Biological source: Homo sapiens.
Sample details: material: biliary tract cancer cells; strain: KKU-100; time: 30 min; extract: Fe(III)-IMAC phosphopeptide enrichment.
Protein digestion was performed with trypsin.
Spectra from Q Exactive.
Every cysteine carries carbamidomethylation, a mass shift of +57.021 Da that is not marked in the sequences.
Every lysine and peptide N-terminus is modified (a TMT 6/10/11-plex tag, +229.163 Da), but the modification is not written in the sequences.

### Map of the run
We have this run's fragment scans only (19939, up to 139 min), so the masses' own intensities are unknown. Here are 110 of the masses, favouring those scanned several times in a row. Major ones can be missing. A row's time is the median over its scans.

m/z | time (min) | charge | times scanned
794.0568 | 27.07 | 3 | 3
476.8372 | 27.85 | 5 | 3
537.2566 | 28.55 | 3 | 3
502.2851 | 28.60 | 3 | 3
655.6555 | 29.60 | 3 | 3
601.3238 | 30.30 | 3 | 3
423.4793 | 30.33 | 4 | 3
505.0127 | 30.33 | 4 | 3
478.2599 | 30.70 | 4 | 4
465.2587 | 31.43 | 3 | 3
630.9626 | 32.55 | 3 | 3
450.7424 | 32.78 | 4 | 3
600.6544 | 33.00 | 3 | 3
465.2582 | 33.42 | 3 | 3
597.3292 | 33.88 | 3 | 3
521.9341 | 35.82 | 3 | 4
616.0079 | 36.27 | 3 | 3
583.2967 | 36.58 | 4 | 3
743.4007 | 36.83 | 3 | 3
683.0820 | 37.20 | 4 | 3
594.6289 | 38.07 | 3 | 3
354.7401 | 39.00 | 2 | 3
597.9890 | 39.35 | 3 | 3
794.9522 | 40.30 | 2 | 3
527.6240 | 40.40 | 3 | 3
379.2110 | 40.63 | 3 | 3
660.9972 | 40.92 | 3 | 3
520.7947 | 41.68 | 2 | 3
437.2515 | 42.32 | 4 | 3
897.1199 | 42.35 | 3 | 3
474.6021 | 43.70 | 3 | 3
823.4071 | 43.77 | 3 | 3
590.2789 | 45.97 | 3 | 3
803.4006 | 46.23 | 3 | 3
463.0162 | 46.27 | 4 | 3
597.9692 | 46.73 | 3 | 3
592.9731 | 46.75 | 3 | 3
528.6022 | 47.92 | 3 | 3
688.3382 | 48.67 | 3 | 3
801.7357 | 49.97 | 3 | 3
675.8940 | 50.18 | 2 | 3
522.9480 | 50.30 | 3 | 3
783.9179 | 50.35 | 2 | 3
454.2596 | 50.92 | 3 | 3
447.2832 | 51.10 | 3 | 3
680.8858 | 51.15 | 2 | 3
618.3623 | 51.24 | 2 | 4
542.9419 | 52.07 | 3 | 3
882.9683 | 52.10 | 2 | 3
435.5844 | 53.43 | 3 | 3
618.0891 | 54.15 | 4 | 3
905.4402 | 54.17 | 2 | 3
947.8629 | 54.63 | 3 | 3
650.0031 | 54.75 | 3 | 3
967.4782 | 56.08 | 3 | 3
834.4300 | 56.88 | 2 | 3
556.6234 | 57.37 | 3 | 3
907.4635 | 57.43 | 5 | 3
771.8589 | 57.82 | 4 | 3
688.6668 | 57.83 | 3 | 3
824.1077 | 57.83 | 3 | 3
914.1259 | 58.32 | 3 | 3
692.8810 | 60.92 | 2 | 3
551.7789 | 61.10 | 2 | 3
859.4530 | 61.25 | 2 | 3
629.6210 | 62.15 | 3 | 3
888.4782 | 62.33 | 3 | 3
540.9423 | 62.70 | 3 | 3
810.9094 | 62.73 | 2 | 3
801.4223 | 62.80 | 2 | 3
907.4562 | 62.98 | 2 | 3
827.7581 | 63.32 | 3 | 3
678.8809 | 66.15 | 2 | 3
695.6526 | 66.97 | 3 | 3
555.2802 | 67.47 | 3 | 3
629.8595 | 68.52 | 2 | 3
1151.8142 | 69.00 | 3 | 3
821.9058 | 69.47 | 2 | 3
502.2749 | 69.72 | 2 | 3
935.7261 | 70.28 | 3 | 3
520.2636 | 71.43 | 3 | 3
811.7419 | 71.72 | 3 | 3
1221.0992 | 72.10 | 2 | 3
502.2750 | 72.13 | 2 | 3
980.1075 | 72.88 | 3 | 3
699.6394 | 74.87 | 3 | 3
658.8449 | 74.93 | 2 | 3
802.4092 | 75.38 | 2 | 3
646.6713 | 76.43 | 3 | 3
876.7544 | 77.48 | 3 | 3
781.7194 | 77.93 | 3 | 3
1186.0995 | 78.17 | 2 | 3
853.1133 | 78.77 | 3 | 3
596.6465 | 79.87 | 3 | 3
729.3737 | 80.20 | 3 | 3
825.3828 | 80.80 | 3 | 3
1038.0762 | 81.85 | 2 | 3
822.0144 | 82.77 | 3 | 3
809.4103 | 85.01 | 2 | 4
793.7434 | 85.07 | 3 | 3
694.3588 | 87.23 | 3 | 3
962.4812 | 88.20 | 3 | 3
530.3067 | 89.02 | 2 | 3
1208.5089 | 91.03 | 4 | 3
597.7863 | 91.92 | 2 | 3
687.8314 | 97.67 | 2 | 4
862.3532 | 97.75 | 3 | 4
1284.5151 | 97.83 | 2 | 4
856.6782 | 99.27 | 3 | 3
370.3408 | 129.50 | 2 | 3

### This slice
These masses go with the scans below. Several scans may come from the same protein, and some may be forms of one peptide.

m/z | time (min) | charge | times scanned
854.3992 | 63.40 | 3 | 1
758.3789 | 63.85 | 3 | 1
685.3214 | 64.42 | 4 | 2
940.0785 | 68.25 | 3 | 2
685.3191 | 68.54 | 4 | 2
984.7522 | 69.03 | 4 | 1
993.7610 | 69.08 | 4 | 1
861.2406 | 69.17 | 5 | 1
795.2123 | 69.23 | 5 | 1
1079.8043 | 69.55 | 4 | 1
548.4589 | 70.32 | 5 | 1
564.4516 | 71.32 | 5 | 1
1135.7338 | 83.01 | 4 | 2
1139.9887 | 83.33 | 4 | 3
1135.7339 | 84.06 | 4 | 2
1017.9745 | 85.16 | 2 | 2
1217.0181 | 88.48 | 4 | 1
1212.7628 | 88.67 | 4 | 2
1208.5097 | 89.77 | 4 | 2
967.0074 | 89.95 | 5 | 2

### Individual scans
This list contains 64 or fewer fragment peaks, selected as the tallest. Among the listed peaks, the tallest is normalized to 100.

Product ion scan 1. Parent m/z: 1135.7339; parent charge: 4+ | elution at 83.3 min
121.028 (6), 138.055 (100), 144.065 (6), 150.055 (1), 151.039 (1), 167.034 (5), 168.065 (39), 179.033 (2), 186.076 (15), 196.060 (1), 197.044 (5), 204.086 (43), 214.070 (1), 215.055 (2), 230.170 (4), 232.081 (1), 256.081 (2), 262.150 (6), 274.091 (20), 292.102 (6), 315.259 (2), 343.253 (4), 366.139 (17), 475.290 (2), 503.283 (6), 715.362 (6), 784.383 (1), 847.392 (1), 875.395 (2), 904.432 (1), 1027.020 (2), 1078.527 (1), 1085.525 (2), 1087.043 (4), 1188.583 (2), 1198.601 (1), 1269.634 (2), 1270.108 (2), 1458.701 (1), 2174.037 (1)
Fragment assignments: y2 +SR 262.150, b1 +L 343.253, b2 +C 503.283, b4 +PD 715.362, b5 +C 875.395, b7 +PL 1085.525, b8 +L 1198.601, a1 315.259, a2 475.290, oxonium HexNAc fragment 138.055, oxonium HexNAc fragment 144.065, oxonium HexNAc-2H2O 168.065, oxonium HexNAc-H2O 186.076, oxonium HexNAc 204.086, oxonium NeuAc-H2O 274.091, oxonium NeuAc 292.102, oxonium HexHexNAc 366.139, Y1++ 1087.043, Y2++ 1188.583, cleaved tag 230.170
Candidates, best first:
1. LCPDCPLLAPLN(+2569.90)DSR (prob. 90%)

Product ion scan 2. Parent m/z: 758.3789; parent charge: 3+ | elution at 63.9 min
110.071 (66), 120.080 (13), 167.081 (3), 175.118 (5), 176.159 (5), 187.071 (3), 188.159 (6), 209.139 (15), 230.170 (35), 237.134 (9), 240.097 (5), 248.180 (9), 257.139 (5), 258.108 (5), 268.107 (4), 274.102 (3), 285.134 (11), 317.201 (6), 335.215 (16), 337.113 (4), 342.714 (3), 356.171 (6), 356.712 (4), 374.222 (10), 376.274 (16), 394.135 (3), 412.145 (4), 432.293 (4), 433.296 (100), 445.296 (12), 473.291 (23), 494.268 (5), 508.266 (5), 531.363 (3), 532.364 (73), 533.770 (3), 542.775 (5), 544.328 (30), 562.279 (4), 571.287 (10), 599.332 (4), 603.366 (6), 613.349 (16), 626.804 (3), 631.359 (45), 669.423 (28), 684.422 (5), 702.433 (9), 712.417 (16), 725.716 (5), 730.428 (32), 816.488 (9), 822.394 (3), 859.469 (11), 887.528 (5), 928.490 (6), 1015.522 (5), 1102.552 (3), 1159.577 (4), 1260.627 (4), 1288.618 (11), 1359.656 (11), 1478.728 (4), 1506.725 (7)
Fragment assignments: y1 +K 376.274, y2 +G 433.296, y3 +V 532.364, y4 +H 669.423, y4++ 335.215, y5 +F 816.488, y6 +A 887.528, b1 +S 317.201, b2 +G 374.222, b3 +V 473.291, b4 +A 544.328, b5 +S 631.359, b6 +V 730.428, b7 +E 859.469, b5-H2O 613.349, b6-H2O 712.417, b8-H3PO4 928.490, b9-H3PO4 1015.522, b10-H3PO4 1102.552, b11-H3PO4 1159.577, b12-H3PO4 1288.618, b13-H3PO4 1359.656, b14-H3PO4 1506.725, b15-H3PO4++ 822.394, a3 445.296, a5 603.366, a6 702.433, precursor-H3PO4+++ 725.716, int. GE 187.071, int. HV-CO 209.139, int. HV 237.134, int. GEA-H2O 240.097, int. FH-CO 257.139, int. GEA 258.108, int. SGE 274.102, int. FH 285.134, int. AFH 356.171, immonium H 110.071, immonium F 120.080, cleaved tag 230.170
Candidates, best first:
1. SGVASVES(+79.97)SSGEAFHVGK (prob. 80%)
2. SGVASVESS(+79.97)SGEAFHVGK (prob. 15%)
The fragments leave the site open.

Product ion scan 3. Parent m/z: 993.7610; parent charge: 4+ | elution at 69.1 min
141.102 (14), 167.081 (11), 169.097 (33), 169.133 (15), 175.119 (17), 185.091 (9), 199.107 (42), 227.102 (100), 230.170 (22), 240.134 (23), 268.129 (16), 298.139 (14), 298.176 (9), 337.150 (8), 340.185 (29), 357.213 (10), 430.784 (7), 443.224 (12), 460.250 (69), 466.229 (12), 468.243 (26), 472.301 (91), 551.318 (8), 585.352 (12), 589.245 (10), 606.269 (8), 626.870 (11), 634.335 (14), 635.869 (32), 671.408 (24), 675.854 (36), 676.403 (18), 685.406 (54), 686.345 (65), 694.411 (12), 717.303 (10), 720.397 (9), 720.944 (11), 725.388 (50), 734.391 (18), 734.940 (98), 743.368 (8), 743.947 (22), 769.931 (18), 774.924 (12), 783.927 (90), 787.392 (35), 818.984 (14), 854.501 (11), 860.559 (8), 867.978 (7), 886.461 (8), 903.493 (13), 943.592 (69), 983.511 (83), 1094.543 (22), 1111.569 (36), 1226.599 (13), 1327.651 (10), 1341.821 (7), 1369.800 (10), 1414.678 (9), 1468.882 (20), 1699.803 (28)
Fragment assignments: y1 +R 175.119, y4 +PTS 460.250, y6 +PE 686.345, y7 +T 787.392, y8 +V 886.461, y9 +P 983.511, y10 +Q 1111.569, y11 +D 1226.599, y12 +T 1327.651, y13 +S 1414.678, y16 +PST 1699.803, b4 860.559, b4++ 430.784, b7++ +T(+79.97)PE 634.335, b9++ +TV 734.391, b10++ +V 783.927, b12++ +PA 867.978, b13++ +A 903.493, y4-NH3 443.224, y10-NH3 1094.543, b5-H3PO4 943.592, b5-H3PO4++ 472.301, b7-H3PO4++ 585.352, b8-H3PO4++ 635.869, b8-H2O++ 675.854, b9-H3PO4 1369.800, b9-H3PO4++ 685.406, b9-H2O++ 725.388, b10-H3PO4 1468.882, b10-H3PO4++ 734.940, b10-H2O++ 774.924, b12-H3PO4++ 818.984, b13-H3PO4++ 854.501, int. PA-CO 141.102, int. PS-H2O 167.081, int. PA 169.097, int. PS 185.091, int. TP 199.107, int. PE 227.102, int. PAA 240.134, int. APE 298.139, int. PVT 298.176, int. PEL 340.185, int. PAAPE 466.229, int. PELQ 468.243, int. PSTSTD 589.245, cleaved tag 230.170
Candidates, best first:
1. SSVKT(+79.97)PETVVPAAPELQPSTSTDQPVTPEPTSR (prob. 98%)

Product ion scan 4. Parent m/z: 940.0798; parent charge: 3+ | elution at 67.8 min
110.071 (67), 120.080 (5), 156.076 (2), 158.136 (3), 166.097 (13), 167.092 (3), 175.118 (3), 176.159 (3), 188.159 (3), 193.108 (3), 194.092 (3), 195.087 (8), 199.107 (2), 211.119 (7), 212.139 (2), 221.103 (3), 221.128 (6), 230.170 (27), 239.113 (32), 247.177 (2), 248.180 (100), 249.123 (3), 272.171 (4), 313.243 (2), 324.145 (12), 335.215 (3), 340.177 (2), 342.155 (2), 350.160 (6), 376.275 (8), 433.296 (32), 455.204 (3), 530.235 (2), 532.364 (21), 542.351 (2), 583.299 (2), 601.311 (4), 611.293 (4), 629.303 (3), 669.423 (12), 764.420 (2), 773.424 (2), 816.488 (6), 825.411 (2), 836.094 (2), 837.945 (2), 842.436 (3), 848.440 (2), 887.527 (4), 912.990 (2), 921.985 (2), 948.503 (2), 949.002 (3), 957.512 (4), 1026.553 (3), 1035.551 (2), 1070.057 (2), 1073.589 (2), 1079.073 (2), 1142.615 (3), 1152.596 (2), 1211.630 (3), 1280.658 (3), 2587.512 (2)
Fragment assignments: y1 +K 376.275, y2 +G 433.296, y3 +V 532.364, y4 +H 669.423, y4++ 335.215, y5 +F 816.488, y6 +A 887.527, y8 +GE 1073.589, y9-H3PO4 1142.615, b2-H2O 530.235, immonium H 110.071, immonium F 120.080, cleaved tag 230.170
Candidates, best first:
1. HT(+79.97)FS(+79.97)GVASVESSS(+79.97)GEAFHVGK (prob. 10%)
2. HT(+79.97)FSGVAS(+79.97)VESSS(+79.97)GEAFHVGK (prob. 5%)
3. HTFS(+79.97)GVAS(+79.97)VESSS(+79.97)GEAFHVGK (prob. 5%)
4. HT(+79.97)FSGVASVESS(+79.97)S(+79.97)GEAFHVGK (prob. 5%)
The fragments leave the site open.

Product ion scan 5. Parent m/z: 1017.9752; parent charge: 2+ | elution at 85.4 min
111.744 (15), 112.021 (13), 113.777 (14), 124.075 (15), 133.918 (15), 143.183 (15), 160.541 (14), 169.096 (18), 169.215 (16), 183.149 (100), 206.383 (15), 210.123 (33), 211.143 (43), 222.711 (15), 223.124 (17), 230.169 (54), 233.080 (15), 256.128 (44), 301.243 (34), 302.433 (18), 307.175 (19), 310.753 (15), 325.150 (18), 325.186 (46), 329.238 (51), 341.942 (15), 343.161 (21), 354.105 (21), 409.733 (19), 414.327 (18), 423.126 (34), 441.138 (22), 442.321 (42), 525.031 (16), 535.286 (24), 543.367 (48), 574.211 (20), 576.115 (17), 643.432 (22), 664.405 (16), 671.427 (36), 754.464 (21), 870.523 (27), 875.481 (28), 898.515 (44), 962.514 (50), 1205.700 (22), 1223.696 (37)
Fragment assignments: b1 +V 329.238, b2 +L 442.321, b3 +T 543.367, b4 +Q 671.427, b6 +M(+15.99)G 875.481, b7 +S 962.514, y3-H3PO4 354.105, y4-H3PO4 441.138, b5-CH4SO 754.464, b7-CH4SO 898.515, a1 301.243, a2 414.327, a4 643.432, int. PLN 325.186, cleaved tag 230.169
Candidates, best first:
1. VLTQM(+15.99)GSPLNPISS(+79.97)VS(+79.97) (prob. 70%)
2. VLTQM(+15.99)GSPLNPIS(+79.97)S(+79.97)VS (prob. 15%)
3. VLTQM(+15.99)GSPLNPIS(+79.97)SVS(+79.97) (prob. 10%)
The fragments leave the site open.

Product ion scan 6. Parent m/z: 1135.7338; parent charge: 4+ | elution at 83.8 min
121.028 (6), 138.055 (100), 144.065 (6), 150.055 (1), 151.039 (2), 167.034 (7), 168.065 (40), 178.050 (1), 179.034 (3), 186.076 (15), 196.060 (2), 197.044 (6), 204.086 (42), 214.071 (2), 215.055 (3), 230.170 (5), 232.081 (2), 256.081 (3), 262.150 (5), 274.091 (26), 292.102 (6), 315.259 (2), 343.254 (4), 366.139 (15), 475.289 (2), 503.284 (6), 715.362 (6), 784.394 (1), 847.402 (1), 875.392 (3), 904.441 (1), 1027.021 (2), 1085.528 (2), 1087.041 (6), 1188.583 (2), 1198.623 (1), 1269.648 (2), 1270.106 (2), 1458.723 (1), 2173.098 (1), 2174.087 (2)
Fragment assignments: y2 +SR 262.150, b1 +L 343.254, b2 +C 503.284, b4 +PD 715.362, b5 +C 875.392, b7 +PL 1085.528, b8 +L 1198.623, b9 +A 1269.648, a1 315.259, a2 475.289, a5 847.402, oxonium HexNAc fragment 138.055, oxonium HexNAc fragment 144.065, oxonium HexNAc-2H2O 168.065, oxonium HexNAc-H2O 186.076, oxonium HexNAc 204.086, oxonium NeuAc-H2O 274.091, oxonium NeuAc 292.102, oxonium HexHexNAc 366.139, Y1++ 1087.041, Y2++ 1188.583, cleaved tag 230.170
Candidates, best first:
1. LCPDCPLLAPLN(+2569.90)DSR (prob. 90%)

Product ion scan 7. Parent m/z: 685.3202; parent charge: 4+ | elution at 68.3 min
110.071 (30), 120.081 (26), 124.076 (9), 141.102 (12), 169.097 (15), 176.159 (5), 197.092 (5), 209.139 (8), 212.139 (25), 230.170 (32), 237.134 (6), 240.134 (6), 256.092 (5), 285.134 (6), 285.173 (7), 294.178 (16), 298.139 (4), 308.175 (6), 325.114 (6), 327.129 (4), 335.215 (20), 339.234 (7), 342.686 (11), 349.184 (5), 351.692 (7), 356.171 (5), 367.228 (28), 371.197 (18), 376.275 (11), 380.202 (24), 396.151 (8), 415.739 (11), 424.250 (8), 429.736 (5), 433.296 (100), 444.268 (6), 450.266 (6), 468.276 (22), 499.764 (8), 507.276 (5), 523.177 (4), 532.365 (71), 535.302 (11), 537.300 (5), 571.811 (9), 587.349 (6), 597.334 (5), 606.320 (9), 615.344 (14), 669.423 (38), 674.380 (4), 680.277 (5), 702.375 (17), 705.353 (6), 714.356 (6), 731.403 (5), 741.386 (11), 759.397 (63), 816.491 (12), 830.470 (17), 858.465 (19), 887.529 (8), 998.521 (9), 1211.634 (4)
Fragment assignments: y1 +K 376.275, y2 +G 433.296, y3 +V 532.365, y4 +H 669.423, y4++ 335.215, y5 +F 816.491, y6 +A 887.529, y6++ 444.268, y8++ +GE 537.300, b1 +H 367.228, b2 +T 468.276, b3 +F 615.344, b3++ 308.175, b4 +S 702.375, b4++ 351.692, b5 +G 759.397, b5++ 380.202, b6 +V 858.465, b6++ 429.736, y9-H3PO4++ 571.811, b2-H2O 450.266, b3-H2O 597.334, b4-H2O++ 342.686, b5-H2O 741.386, b5-H2O++ 371.197, b8-H3PO4 998.521, b8-H3PO4++ 499.764, a1 339.234, a3 587.349, a4 674.380, a5 731.403, a6 830.470, int. HV-CO 209.139, int. HV 237.134, int. FH 285.134, int. AFH 356.171, immonium H 110.071, immonium F 120.081, cleaved tag 230.170
Candidates, best first:
1. HTFSGVAS(+79.97)VESSS(+79.97)GEAFHVGK (prob. 60%)
2. HTFSGVAS(+79.97)VES(+79.97)SSGEAFHVGK (prob. 15%)
3. HTFSGVAS(+79.97)VESS(+79.97)SGEAFHVGK (prob. 10%)
4. HTFSGVASVESS(+79.97)S(+79.97)GEAFHVGK (prob. 10%)
The fragments leave the site open.

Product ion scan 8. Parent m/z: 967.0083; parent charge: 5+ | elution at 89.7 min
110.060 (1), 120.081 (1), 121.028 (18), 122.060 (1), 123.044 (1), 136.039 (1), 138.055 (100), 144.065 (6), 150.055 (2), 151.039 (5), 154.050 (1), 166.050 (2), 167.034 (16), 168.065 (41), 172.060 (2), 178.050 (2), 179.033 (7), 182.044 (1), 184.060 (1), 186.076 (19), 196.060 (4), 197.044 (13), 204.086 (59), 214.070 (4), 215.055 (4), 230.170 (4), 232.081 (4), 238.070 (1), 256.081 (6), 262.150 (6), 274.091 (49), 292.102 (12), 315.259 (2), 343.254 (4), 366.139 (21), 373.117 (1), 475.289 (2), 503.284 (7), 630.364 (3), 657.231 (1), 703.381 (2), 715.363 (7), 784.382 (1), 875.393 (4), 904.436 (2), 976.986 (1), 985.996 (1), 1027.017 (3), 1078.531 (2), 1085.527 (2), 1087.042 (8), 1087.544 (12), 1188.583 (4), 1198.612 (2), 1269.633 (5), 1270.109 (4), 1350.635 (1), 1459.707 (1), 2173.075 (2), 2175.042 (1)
Fragment assignments: y2 +SR 262.150, b1 +L 343.254, b2 +C 503.284, b4 +PD 715.363, b5 +C 875.393, b7 +PL 1085.527, b8 +L 1198.612, a1 315.259, a2 475.289, oxonium HexNAc fragment 138.055, oxonium HexNAc fragment 144.065, oxonium HexNAc-2H2O 168.065, oxonium HexNAc-H2O 186.076, oxonium HexNAc 204.086, oxonium NeuAc-H2O 274.091, oxonium NeuAc 292.102, oxonium HexHexNAc 366.139, oxonium HexHexNAcNeuAc 657.231, Y1++ 1087.042, Y2++ 1188.583, Y4++ 1350.635, Y1 2173.075, int. CPD 373.117, cleaved tag 230.170, Y1++ isotope 1087.544
Candidates, best first:
1. LCPDCPLLAPLN(+2861.00)DSR (prob. 90%)

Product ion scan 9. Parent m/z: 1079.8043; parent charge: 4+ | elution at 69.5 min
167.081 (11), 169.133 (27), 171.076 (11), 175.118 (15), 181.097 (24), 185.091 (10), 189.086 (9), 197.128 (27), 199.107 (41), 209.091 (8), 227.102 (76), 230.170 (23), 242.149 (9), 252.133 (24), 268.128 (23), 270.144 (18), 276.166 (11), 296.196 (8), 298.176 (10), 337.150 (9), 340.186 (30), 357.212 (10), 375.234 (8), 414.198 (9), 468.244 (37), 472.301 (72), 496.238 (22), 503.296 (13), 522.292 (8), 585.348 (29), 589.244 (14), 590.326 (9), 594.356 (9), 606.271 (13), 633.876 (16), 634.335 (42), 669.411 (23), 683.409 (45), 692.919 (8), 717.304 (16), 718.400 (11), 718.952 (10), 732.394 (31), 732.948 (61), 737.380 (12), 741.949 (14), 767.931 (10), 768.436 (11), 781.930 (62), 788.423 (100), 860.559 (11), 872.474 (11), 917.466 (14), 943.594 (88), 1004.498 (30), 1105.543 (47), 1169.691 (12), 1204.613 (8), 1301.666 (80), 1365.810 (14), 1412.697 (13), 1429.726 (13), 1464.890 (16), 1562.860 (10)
Fragment assignments: y1 +R 175.118, y2 +T 276.166, y3 +V 375.234, y5 +SQ 590.326, y7 +PT 788.423, y8 +E 917.466, y9 +S 1004.498, y10 +T 1105.543, y11 +V 1204.613, y12 +P 1301.666, y13 +Q 1429.726, b3 +SSV 503.296, b4 +K 860.559, b7++ +T(+79.97)PE 634.335, b9++ +PV 732.394, b10 +V 1562.860, b10++ 781.930, y13-NH3 1412.697, b5-H3PO4 943.594, b5-H3PO4++ 472.301, b7-H3PO4 1169.691, b7-H3PO4++ 585.348, b8-H3PO4++ 633.876, b9-H3PO4 1365.810, b9-H3PO4++ 683.409, b10-H3PO4 1464.890, b10-H3PO4++ 732.948, b12-NH3++ 872.474, int. PS-H2O 167.081, int. PV-CO 169.133, int. ST-H2O 171.076, int. PT-H2O 181.097, int. PS 185.091, int. ST 189.086, int. PV 197.128, int. PT 199.107, int. PE-H2O 209.091, int. PE 227.102, int. LQ 242.149, int. PTA-H2O 252.133, int. PTA 270.144, int. PVV 296.196, int. VPT 298.176, int. PEL 340.186, int. QPST 414.198, int. PELQ 468.244, int. PTAPE 496.238, int. PEPVV 522.292, int. PSTSTD 589.244, cleaved tag 230.170
Candidates, best first:
1. SSVKT(+79.97)PEPVVPTAPELQPSTSTDQPVTSEPTSQVTR (prob. 90%)

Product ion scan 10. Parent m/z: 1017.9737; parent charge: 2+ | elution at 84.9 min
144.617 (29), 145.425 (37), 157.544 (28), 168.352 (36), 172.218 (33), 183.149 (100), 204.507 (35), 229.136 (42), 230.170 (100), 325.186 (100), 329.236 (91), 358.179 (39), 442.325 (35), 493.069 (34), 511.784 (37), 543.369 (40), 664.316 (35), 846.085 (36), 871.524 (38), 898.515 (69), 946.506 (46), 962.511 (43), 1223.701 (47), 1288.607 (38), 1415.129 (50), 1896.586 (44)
Fragment assignments: b1 +V 329.236, b2 +L 442.325, b3 +T 543.369, b7 962.511, b7-CH4SO 898.515, cleaved tag 230.170
Candidates, best first:
1. VLTQM(+15.99)GSPLNPIS(+79.97)S(+79.97)VS (prob. 55%)
2. VLTQM(+15.99)GS(+79.97)PLNPIS(+79.97)SVS (prob. 20%)
3. VLTQM(+15.99)GS(+79.97)PLNPISS(+79.97)VS (prob. 10%)
The fragments leave the site open.

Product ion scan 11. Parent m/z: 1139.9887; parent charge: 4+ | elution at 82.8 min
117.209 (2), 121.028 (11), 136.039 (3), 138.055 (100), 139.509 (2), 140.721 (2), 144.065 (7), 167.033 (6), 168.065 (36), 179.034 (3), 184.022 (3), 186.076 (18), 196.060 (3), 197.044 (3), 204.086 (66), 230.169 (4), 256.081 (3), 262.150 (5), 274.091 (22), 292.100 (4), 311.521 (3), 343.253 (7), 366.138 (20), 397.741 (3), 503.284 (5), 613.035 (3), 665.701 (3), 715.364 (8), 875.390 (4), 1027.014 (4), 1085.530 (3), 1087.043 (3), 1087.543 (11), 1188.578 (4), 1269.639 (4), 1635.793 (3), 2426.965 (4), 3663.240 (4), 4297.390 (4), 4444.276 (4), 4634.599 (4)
Fragment assignments: y2 +SR 262.150, b1 +L 343.253, b2 +C 503.284, b4 +PD 715.364, b5 +C 875.390, b7 +PL 1085.530, oxonium HexNAc fragment 138.055, oxonium HexNAc fragment 144.065, oxonium HexNAc-2H2O 168.065, oxonium HexNAc-H2O 186.076, oxonium HexNAc 204.086, oxonium NeuAc-H2O 274.091, oxonium NeuAc 292.100, oxonium HexHexNAc 366.138, Y1++ 1087.043, Y2++ 1188.578, cleaved tag 230.169
Candidates, best first:
1. LCPDCPLLAPLNDSR, glycosylated (about 2587 Da of glycan, composition uncertain) (prob. 90%)

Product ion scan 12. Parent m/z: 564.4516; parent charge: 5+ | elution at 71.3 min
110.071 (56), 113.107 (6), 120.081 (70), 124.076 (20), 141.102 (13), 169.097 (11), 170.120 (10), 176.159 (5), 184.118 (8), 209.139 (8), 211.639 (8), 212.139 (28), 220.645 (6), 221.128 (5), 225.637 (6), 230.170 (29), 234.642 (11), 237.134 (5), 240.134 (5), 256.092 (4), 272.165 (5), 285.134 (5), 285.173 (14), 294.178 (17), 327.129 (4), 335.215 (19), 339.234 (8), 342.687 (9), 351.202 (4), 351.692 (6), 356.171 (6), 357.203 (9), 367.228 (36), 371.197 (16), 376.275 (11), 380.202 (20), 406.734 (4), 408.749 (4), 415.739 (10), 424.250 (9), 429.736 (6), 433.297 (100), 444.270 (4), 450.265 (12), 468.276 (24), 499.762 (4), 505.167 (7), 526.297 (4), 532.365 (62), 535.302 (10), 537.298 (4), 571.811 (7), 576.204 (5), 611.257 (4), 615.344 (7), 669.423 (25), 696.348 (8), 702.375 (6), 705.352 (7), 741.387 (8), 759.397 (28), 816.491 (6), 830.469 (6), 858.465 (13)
Fragment assignments: y1 +K 376.275, y2 +G 433.297, y3 +V 532.365, y4 +H 669.423, y4++ 335.215, y5 +F 816.491, y5++ 408.749, y6++ +A 444.270, y8++ +GE 537.298, b1 +H 367.228, b1++ 184.118, b2 +T 468.276, b2++ 234.642, b3 +F 615.344, b4 +S 702.375, b4++ 351.692, b5 +G 759.397, b5++ 380.202, b6 +V 858.465, b6++ 429.736, y9-H3PO4++ 571.811, b2-H2O 450.265, b2-H2O++ 225.637, b4-H2O++ 342.687, b5-H2O 741.387, b5-H2O++ 371.197, b8-H3PO4++ 499.762, a1 339.234, a6 830.469, int. HV-CO 209.139, int. HV 237.134, int. FH 285.134, int. AFH 356.171, immonium H 110.071, immonium F 120.081, cleaved tag 230.170
Candidates, best first:
1. HTFSGVAS(+79.97)VESS(+79.97)S(+79.97)GEAFHVGK (prob. 45%)
2. HTFSGVAS(+79.97)VES(+79.97)SS(+79.97)GEAFHVGK (prob. 35%)
3. HTFSGVAS(+79.97)VES(+79.97)S(+79.97)SGEAFHVGK (prob. 10%)
4. HTFSGVASVES(+79.97)S(+79.97)S(+79.97)GEAFHVGK (prob. 5%)
The fragments leave the site open.

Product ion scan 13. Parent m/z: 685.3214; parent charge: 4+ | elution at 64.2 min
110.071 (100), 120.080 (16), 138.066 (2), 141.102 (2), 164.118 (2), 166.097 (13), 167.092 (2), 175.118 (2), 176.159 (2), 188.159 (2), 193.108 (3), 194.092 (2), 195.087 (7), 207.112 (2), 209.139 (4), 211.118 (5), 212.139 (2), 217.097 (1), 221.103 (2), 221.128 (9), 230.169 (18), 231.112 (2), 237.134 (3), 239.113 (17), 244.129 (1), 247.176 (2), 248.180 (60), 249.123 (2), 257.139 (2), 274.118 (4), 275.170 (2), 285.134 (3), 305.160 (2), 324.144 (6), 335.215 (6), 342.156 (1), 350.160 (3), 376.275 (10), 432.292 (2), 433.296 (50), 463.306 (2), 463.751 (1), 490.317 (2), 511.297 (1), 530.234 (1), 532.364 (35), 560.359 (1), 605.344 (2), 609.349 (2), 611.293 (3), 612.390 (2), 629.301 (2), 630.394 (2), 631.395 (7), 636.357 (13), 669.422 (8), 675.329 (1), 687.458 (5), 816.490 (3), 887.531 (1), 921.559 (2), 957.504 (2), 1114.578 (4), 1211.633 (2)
Fragment assignments: y1 +K 376.275, y2 +G 433.296, y3 +V 532.364, y4 +H 669.422, y4++ 335.215, y5 +F 816.490, y6 +A 887.531, int. HV-CO 209.139, int. TF-CO 221.128, int. TF-H2O 231.112, int. HV 237.134, int. SGV 244.129, int. TF 249.123, int. FH-CO 257.139, int. FH 285.134, immonium H 110.071, immonium F 120.080, cleaved tag 230.169
Candidates, best first:
1. HTFSGVAS(+79.97)VES(+79.97)SSGEAFHVGK (prob. 10%)
2. HTFSGVAS(+79.97)VESS(+79.97)SGEAFHVGK (prob. 5%)
3. HTFSGVAS(+79.97)VESSS(+79.97)GEAFHVGK (prob. 5%)
4. HTFS(+79.97)GVAS(+79.97)VESSSGEAFHVGK (prob. 5%)
The fragments leave the site open.

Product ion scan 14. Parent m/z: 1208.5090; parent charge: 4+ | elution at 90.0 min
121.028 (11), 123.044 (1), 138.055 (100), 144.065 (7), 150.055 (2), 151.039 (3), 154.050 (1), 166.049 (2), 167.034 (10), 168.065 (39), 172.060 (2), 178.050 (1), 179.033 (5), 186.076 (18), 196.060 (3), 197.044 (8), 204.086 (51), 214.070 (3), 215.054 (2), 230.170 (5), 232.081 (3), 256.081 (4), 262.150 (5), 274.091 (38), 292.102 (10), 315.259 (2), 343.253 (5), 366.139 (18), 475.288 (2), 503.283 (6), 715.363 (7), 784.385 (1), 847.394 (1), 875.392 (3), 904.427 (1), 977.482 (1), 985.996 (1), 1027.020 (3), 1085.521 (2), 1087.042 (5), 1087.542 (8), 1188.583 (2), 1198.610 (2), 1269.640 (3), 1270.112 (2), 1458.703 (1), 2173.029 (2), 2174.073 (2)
Fragment assignments: y2 +SR 262.150, b1 +L 343.253, b2 +C 503.283, b4 +PD 715.363, b5 +C 875.392, b7 +PL 1085.521, b8 +L 1198.610, b9 +A 1269.640, a1 315.259, a2 475.288, a5 847.394, oxonium HexNAc fragment 138.055, oxonium HexNAc fragment 144.065, oxonium HexNAc-2H2O 168.065, oxonium HexNAc-H2O 186.076, oxonium HexNAc 204.086, oxonium NeuAc-H2O 274.091, oxonium NeuAc 292.102, oxonium HexHexNAc 366.139, Y1++ 1087.042, Y2++ 1188.583, cleaved tag 230.170, Y1++ isotope 1087.542
Candidates, best first:
1. LCPDCPLLAPLN(+2861.00)DSR (prob. 90%)

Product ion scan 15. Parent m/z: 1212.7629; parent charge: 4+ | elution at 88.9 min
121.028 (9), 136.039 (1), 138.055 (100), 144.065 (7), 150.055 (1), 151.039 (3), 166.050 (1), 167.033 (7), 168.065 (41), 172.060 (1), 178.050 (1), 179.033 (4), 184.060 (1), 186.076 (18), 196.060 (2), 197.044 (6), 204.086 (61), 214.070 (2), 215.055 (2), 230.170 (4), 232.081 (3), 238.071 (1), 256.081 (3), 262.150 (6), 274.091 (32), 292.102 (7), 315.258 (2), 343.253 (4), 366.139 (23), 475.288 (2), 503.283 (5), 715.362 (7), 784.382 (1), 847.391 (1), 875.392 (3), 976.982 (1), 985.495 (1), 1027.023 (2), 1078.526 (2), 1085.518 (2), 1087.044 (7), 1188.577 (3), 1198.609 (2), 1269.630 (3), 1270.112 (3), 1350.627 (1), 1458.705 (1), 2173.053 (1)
Fragment assignments: y2 +SR 262.150, b1 +L 343.253, b2 +C 503.283, b4 +PD 715.362, b5 +C 875.392, b7 +PL 1085.518, b8 +L 1198.609, a1 315.258, a2 475.288, a5 847.391, oxonium HexNAc fragment 138.055, oxonium HexNAc fragment 144.065, oxonium HexNAc-2H2O 168.065, oxonium HexNAc-H2O 186.076, oxonium HexNAc 204.086, oxonium NeuAc-H2O 274.091, oxonium NeuAc 292.102, oxonium HexHexNAc 366.139, Y0++ 985.495, Y1++ 1087.044, Y2++ 1188.577, Y4++ 1350.627, cleaved tag 230.170
Candidates, best first:
1. LCPDCPLLAPLNDSR with an N-glycan of about 2878 Da, composition not settled (prob. 90%)

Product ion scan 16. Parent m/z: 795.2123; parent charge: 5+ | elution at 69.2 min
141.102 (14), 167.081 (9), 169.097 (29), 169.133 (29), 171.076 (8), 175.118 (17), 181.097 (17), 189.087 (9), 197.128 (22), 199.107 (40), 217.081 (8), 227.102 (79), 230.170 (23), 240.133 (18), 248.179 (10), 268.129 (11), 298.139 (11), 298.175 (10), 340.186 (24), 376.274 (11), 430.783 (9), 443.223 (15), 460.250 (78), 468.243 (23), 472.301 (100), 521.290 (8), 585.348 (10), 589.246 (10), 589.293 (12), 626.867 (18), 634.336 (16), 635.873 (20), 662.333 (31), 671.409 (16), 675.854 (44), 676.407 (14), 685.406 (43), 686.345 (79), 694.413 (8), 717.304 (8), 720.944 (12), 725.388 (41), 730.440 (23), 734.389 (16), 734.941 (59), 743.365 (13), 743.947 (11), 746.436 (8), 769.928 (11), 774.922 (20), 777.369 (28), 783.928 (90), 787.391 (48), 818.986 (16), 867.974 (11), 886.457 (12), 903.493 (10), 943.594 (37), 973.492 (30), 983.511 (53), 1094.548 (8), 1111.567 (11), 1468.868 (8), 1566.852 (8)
The same neutral mass as scan 3, in a different charge state and at about the same time. The peaks in common include scan 3's b13++, y1, y4, y6, y7, y8, y9 and y10.
Fragment assignments: y1 +R 175.118, y4 +PTS 460.250, y5 +E 589.293, y6 +P 686.345, y7 +T 787.391, y8 +V 886.457, y9 +P 983.511, y10 +Q 1111.567, b4++ 430.783, b5++ +T(+79.97) 521.290, b7++ +PE 634.336, b9++ +TV 734.389, b10 +V 1566.852, b10++ 783.928, b12++ +PA 867.974, b13++ +A 903.493, y4-NH3 443.223, y10-NH3 1094.548, b5-H3PO4 943.594, b5-H3PO4++ 472.301, b7-H3PO4++ 585.348, b8-H3PO4++ 635.873, b8-H2O++ 675.854, b9-H3PO4++ 685.406, b9-H2O++ 725.388, b10-H3PO4 1468.868, b10-H3PO4++ 734.941, b10-H2O++ 774.922, b12-H3PO4++ 818.986, int. PA-CO 141.102, int. PA 169.097, int. VP-CO 169.133, int. ST-H2O 171.076, int. TP-H2O 181.097, int. ST 189.087, int. VP 197.128, int. TP 199.107, int. TD 217.081, int. PE 227.102, int. PAA 240.133, int. APE 298.139, int. PVT 298.175, int. PEL 340.186, int. PELQ 468.243, int. PSTSTD 589.246, cleaved tag 230.170
Candidates, best first:
1. SSVKT(+79.97)PETVVPAAPELQPSTSTDQPVTPEPTSR (prob. 85%)
2. SS(+79.97)VKTPETVVPAAPELQPSTSTDQPVTPEPTSR (prob. 10%)
The fragments leave the site open.

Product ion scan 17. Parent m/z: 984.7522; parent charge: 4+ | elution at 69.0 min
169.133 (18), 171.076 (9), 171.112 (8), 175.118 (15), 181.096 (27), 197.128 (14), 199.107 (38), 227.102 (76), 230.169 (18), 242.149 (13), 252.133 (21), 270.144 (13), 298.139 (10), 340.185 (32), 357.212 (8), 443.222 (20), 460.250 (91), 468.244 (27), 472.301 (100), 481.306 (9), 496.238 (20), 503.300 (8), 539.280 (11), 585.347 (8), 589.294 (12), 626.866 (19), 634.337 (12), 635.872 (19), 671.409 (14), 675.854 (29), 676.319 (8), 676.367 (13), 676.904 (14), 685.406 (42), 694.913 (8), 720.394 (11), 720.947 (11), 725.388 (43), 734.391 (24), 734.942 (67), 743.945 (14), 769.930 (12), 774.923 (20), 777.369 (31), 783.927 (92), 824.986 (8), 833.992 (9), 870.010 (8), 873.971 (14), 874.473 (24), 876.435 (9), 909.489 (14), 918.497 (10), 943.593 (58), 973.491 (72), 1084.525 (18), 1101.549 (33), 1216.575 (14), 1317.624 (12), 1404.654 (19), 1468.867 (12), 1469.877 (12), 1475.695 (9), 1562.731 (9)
Fragment assignments: y1 +R 175.118, y4 +PTS 460.250, y5 +E 589.294, y6 +S 676.319, y7 +T 777.369, y8 +V 876.435, y9 +P 973.491, y10 +Q 1101.549, y11 +D 1216.575, y12 +T 1317.624, y13 +S 1404.654, y14 +A 1475.695, y15 +S 1562.731, b3 +SSV 503.300, b7++ 634.337, b9++ +TV 734.391, b10++ +V 783.927, b13++ +PTA 918.497, y4-NH3 443.222, y10-NH3 1084.525, b5-H3PO4 943.593, b5-H3PO4++ 472.301, b7-H3PO4++ 585.347, b8-H3PO4++ 635.872, b8-H2O++ 675.854, b9-H3PO4++ 685.406, b9-H2O++ 725.388, b10-H3PO4 1468.867, b10-H3PO4++ 734.942, b10-H2O++ 774.923, b12-H3PO4++ 833.992, b12-H2O++ 873.971, b12-NH3++ 874.473, b13-H2O++ 909.489, int. VP-CO 169.133, int. PT-CO 171.112, int. PT-H2O 181.096, int. VP 197.128, int. PT 199.107, int. PE 227.102, int. LQ 242.149, int. PTA-H2O 252.133, int. PTA 270.144, int. APE 298.139, int. PEL 340.185, int. PELQ 468.244, int. PTAPE 496.238, int. KT(+79.97) 539.280, cleaved tag 230.169, b10-H3PO4 isotope 1469.877
Candidates, best first:
1. SSVKT(+79.97)PETVVPTAPELQASASTDQPVTSEPTSR (prob. 95%)

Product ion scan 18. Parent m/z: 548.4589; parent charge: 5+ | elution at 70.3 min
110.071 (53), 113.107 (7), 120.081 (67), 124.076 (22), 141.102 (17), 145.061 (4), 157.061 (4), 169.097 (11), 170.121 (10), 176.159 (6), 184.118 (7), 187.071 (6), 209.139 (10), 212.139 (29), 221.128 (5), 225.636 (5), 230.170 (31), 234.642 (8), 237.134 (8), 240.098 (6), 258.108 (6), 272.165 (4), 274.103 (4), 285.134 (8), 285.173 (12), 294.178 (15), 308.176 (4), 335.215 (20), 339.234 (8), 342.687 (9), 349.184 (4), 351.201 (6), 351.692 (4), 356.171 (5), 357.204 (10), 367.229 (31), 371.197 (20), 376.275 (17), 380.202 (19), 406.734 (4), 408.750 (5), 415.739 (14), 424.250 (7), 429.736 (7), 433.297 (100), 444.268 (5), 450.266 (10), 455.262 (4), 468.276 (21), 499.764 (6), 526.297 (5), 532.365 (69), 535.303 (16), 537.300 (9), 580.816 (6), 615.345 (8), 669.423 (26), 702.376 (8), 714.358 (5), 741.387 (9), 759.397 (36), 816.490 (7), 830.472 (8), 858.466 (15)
Fragment assignments: y1 +K 376.275, y2 +G 433.297, y3 +V 532.365, y4 +H 669.423, y4++ 335.215, y5 +F 816.490, y5++ 408.750, y6++ +A 444.268, y8++ +GE 537.300, y9++ +S 580.816, b1 +H 367.229, b1++ 184.118, b2 +T 468.276, b2++ 234.642, b3 +F 615.345, b3++ 308.176, b4 +S 702.376, b4++ 351.692, b5 +G 759.397, b5++ 380.202, b6 +V 858.466, b6++ 429.736, b2-H2O 450.266, b2-H2O++ 225.636, b4-H2O++ 342.687, b5-H2O 741.387, b5-H2O++ 371.197, b8-H3PO4++ 499.764, a1 339.234, a6 830.472, int. SG 145.061, int. GE 187.071, int. HV-CO 209.139, int. HV 237.134, int. GEA-H2O 240.098, int. GEA 258.108, int. SGE 274.103, int. FH 285.134, int. AFH 356.171, immonium H 110.071, immonium F 120.081, cleaved tag 230.170
Candidates, best first:
1. HTFSGVAS(+79.97)VES(+79.97)SSGEAFHVGK (prob. 50%)
2. HTFSGVAS(+79.97)VESS(+79.97)SGEAFHVGK (prob. 40%)
3. HTFSGVAS(+79.97)VESSS(+79.97)GEAFHVGK (prob. 5%)
The fragments leave the site open.

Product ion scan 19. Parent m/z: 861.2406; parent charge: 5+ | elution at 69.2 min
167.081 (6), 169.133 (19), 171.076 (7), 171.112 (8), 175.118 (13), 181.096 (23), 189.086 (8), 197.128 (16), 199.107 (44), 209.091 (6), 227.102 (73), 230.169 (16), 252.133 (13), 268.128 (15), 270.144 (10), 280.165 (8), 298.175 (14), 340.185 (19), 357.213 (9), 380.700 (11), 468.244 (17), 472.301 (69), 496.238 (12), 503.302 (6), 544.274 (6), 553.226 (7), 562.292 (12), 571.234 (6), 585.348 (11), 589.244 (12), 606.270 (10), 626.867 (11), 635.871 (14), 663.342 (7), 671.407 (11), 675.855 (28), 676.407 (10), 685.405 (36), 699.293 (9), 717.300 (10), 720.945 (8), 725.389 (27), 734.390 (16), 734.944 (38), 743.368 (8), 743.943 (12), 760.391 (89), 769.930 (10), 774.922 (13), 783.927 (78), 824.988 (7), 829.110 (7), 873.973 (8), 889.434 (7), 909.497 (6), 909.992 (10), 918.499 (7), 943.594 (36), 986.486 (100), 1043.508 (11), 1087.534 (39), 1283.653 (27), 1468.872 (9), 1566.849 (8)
Fragment assignments: y1 +R 175.118, y5 562.292, y6 +T 663.342, y7 +P 760.391, y7++ 380.700, y8 +E 889.434, y9 +P 986.486, y10 +T 1087.534, y10++ 544.274, y12 +PV 1283.653, b3 +SSV 503.302, b9++ 734.390, b10 +V 1566.849, b10++ 783.927, b13++ +PTA 918.499, y7-NH3 743.368, b5-H3PO4 943.594, b5-H3PO4++ 472.301, b7-H3PO4++ 585.348, b8-H3PO4++ 635.871, b8-H2O++ 675.855, b9-H3PO4++ 685.405, b9-H2O++ 725.389, b10-H3PO4 1468.872, b10-H3PO4++ 734.944, b10-H2O++ 774.922, b12-H2O++ 873.973, b13-H2O++ 909.497, int. VP-CO 169.133, int. ST-H2O 171.076, int. PT-CO 171.112, int. PT-H2O 181.096, int. ST 189.086, int. VP 197.128, int. PT 199.107, int. PE-H2O 209.091, int. PE 227.102, int. PTA-H2O 252.133, int. PTA 270.144, int. VPT-H2O 280.165, int. VPT 298.175, int. PEL 340.185, int. PELQ 468.244, int. PTAPE 496.238, int. PSTSTD 589.244, cleaved tag 230.169, b13-H2O++ isotope 909.992
Candidates, best first:
1. SSVKT(+79.97)PETVVPTAPELQPSTSTDQPVTPEPTSQATR (prob. 85%)

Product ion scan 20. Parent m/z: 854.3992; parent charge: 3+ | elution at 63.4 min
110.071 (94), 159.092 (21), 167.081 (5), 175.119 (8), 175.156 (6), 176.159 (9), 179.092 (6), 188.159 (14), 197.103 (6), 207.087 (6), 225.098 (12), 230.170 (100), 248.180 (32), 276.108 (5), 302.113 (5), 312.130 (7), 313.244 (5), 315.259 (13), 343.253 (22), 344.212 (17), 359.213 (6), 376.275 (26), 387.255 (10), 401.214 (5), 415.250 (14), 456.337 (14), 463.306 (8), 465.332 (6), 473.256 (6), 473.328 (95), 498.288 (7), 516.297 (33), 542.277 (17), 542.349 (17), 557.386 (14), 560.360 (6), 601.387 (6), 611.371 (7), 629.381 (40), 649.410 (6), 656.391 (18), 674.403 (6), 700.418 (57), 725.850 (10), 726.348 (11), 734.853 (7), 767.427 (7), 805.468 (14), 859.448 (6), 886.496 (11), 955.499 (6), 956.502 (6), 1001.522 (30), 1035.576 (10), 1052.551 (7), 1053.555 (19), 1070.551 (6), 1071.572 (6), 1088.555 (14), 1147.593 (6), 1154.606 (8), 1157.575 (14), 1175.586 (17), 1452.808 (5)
Fragment assignments: y1 +K 376.275, y2 +P 473.328, b1 +N 344.212, b2 +A 415.250, b3 +T 516.297, b4 +L 629.381, b5 +A 700.418, b6 +W 886.496, b7 +D 1001.522, b8 +S 1088.555, b9 +S 1175.586, y3-H3PO4 542.349, y4-H3PO4 656.391, b3-H2O 498.288, b4-H2O 611.371, b8-H2O 1070.551, b9-H2O 1157.575, b12-H3PO4++ 734.853, a2 387.255, a4 601.387, a9 1147.593, int. SH-CO 197.103, int. SH-H2O 207.087, int. SH 225.098, int. WD 302.113, int. SSH 312.130, immonium H 110.071, immonium W 159.092, cleaved tag 230.170
Candidates, best first:
1. NATLAWDSSHSS(+79.97)IQNS(+79.97)PK (prob. 45%)
2. NATLAWDSSHS(+79.97)SIQNS(+79.97)PK (prob. 40%)
3. NATLAWDSSHS(+79.97)S(+79.97)IQNSPK (prob. 10%)
The fragments leave the site open.

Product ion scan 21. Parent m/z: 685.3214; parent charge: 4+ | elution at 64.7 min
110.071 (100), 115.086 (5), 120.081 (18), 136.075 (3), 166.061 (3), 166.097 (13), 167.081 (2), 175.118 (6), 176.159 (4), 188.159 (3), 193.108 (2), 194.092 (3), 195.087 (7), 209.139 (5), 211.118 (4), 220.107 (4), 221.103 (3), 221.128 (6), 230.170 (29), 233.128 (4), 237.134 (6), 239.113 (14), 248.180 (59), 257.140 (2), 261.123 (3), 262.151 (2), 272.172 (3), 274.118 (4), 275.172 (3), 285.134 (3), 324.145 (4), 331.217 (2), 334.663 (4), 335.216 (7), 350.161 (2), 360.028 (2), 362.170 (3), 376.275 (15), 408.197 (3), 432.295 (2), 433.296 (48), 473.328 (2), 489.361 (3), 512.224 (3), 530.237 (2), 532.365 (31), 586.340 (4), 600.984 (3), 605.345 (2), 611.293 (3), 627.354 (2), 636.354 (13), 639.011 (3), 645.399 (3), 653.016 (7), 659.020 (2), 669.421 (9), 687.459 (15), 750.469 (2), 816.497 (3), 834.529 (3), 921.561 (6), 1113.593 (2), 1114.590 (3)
Fragment assignments: y1 +K 376.275, y2 +G 433.296, y3 +V 532.365, y4 +H 669.421, y4++ 335.216, y5 +F 816.497, int. HV-CO 209.139, int. HV 237.134, int. FH-CO 257.140, int. FH 285.134, immonium H 110.071, immonium F 120.081, cleaved tag 230.170
Candidates, best first:
1. HTFSGVAS(+79.97)VES(+79.97)SSGEAFHVGK (prob. 10%)
2. HTFSGVASVES(+79.97)S(+79.97)SGEAFHVGK (prob. 10%)
3. HTFS(+79.97)GVAS(+79.97)VESSSGEAFHVGK (prob. 5%)
4. HTFSGVAS(+79.97)VESS(+79.97)SGEAFHVGK (prob. 5%)
The fragments leave the site open.

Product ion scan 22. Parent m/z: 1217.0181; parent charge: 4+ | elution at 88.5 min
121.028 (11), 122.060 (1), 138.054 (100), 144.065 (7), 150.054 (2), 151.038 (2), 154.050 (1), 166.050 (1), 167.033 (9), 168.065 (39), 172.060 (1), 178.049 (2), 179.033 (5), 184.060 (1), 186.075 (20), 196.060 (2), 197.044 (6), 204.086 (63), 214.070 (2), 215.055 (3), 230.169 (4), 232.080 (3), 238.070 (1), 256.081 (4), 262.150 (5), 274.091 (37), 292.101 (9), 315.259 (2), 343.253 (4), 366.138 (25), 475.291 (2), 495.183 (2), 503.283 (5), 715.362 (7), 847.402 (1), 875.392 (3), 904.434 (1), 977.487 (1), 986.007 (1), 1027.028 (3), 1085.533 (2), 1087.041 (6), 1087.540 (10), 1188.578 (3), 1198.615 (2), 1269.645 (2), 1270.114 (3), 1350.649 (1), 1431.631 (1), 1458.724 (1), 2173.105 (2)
Fragment assignments: y2 +SR 262.150, b1 +L 343.253, b2 +C 503.283, b4 +PD 715.362, b5 +C 875.392, b7 +PL 1085.533, b8 +L 1198.615, b9 +A 1269.645, a1 315.259, a2 475.291, a5 847.402, oxonium HexNAc fragment 138.054, oxonium HexNAc fragment 144.065, oxonium HexNAc-2H2O 168.065, oxonium HexNAc-H2O 186.075, oxonium HexNAc 204.086, oxonium NeuAc-H2O 274.091, oxonium NeuAc 292.101, oxonium HexHexNAc 366.138, Y1++ 1087.041, Y2++ 1188.578, cleaved tag 230.169, Y1++ isotope 1087.540
Candidates, best first:
1. LCPDCPLLAPLN(+2894.01)DSR at M+1 (prob. 90%)

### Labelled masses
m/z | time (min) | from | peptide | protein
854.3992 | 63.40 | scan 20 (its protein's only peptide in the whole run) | NATLAWDSSHSS(+79.97)IQNS(+79.97)PK (site uncertain) | ABCC5 (rests on one peptide)
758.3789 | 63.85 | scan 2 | SGVASVES(+79.97)SSGEAFHVGK (site uncertain) | AHSG of Bos taurus, a contaminant
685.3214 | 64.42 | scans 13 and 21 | HTFSGVAS(+79.97)VES(+79.97)SSGEAFHVGK (only a guess) | AHSG of Bos taurus, a contaminant, if the peptide is right
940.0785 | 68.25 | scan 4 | HT(+79.97)FS(+79.97)GVASVESSS(+79.97)GEAFHVGK (only a guess) | AHSG of Bos taurus, a contaminant, if the peptide is right
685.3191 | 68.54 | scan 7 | HTFSGVAS(+79.97)VESSS(+79.97)GEAFHVGK (site uncertain) | AHSG of Bos taurus, a contaminant
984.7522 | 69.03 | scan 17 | SSVKT(+79.97)PETVVPTAPELQASASTDQPVTSEPTSR | MDC1
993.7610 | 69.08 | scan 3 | SSVKT(+79.97)PETVVPAAPELQPSTSTDQPVTPEPTSR | MDC1
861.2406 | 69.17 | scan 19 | SSVKT(+79.97)PETVVPTAPELQPSTSTDQPVTPEPTSQATR | MDC1
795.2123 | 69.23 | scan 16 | SSVKT(+79.97)PETVVPAAPELQPSTSTDQPVTPEPTSR (site uncertain) | MDC1
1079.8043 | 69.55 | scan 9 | SSVKT(+79.97)PEPVVPTAPELQPSTSTDQPVTSEPTSQVTR | MDC1
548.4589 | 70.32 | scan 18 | HTFSGVAS(+79.97)VES(+79.97)SSGEAFHVGK (site uncertain) | AHSG of Bos taurus, a contaminant
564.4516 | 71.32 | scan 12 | HTFSGVAS(+79.97)VESS(+79.97)S(+79.97)GEAFHVGK (site uncertain) | AHSG of Bos taurus, a contaminant
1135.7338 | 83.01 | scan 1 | LCPDCPLLAPLN(+2569.90)DSR | AHSG of Bos taurus, a contaminant
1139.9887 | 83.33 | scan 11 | LCPDCPLLAPLNDSR plus an N-glycan near 2587 Da; its composition is open | AHSG of Bos taurus, a contaminant
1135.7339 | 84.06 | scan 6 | LCPDCPLLAPLN(+2569.90)DSR | AHSG of Bos taurus, a contaminant
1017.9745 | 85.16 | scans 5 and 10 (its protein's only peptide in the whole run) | VLTQM(+15.99)GSPLNPISS(+79.97)VS(+79.97) (site uncertain) | SMAD5 (rests on one peptide)
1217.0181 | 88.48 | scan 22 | LCPDCPLLAPLN(+2894.01)DSR at M+1 | AHSG of Bos taurus, a contaminant
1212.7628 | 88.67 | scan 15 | LCPDCPLLAPLNDSR with an N-glycan of about 2878 Da, composition not settled | AHSG of Bos taurus, a contaminant
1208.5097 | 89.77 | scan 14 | LCPDCPLLAPLN(+2861.00)DSR | AHSG of Bos taurus, a contaminant
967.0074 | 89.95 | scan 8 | LCPDCPLLAPLN(+2861.00)DSR | AHSG of Bos taurus, a contaminant

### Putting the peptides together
- Scans 1, 2, 6, 7, 8, 11, 12, 14, 15, 18 and 22: 3 peptides of Alpha-2-HS-glycoprotein (AHSG, P12763, Bos taurus), a common contaminant. These scans cover residues 145-159 and 313-333 of its 359 residues. Scans 4, 13 and 21 may belong here too.
- Scans 3, 9, 16, 17 and 19: 4 peptides of Mediator of DNA damage checkpoint protein 1 (MDC1, Q14676). These scans cover residues 1153-1188, 1440-1475, 1481-1513 and 1522-1554 of its 2089 residues.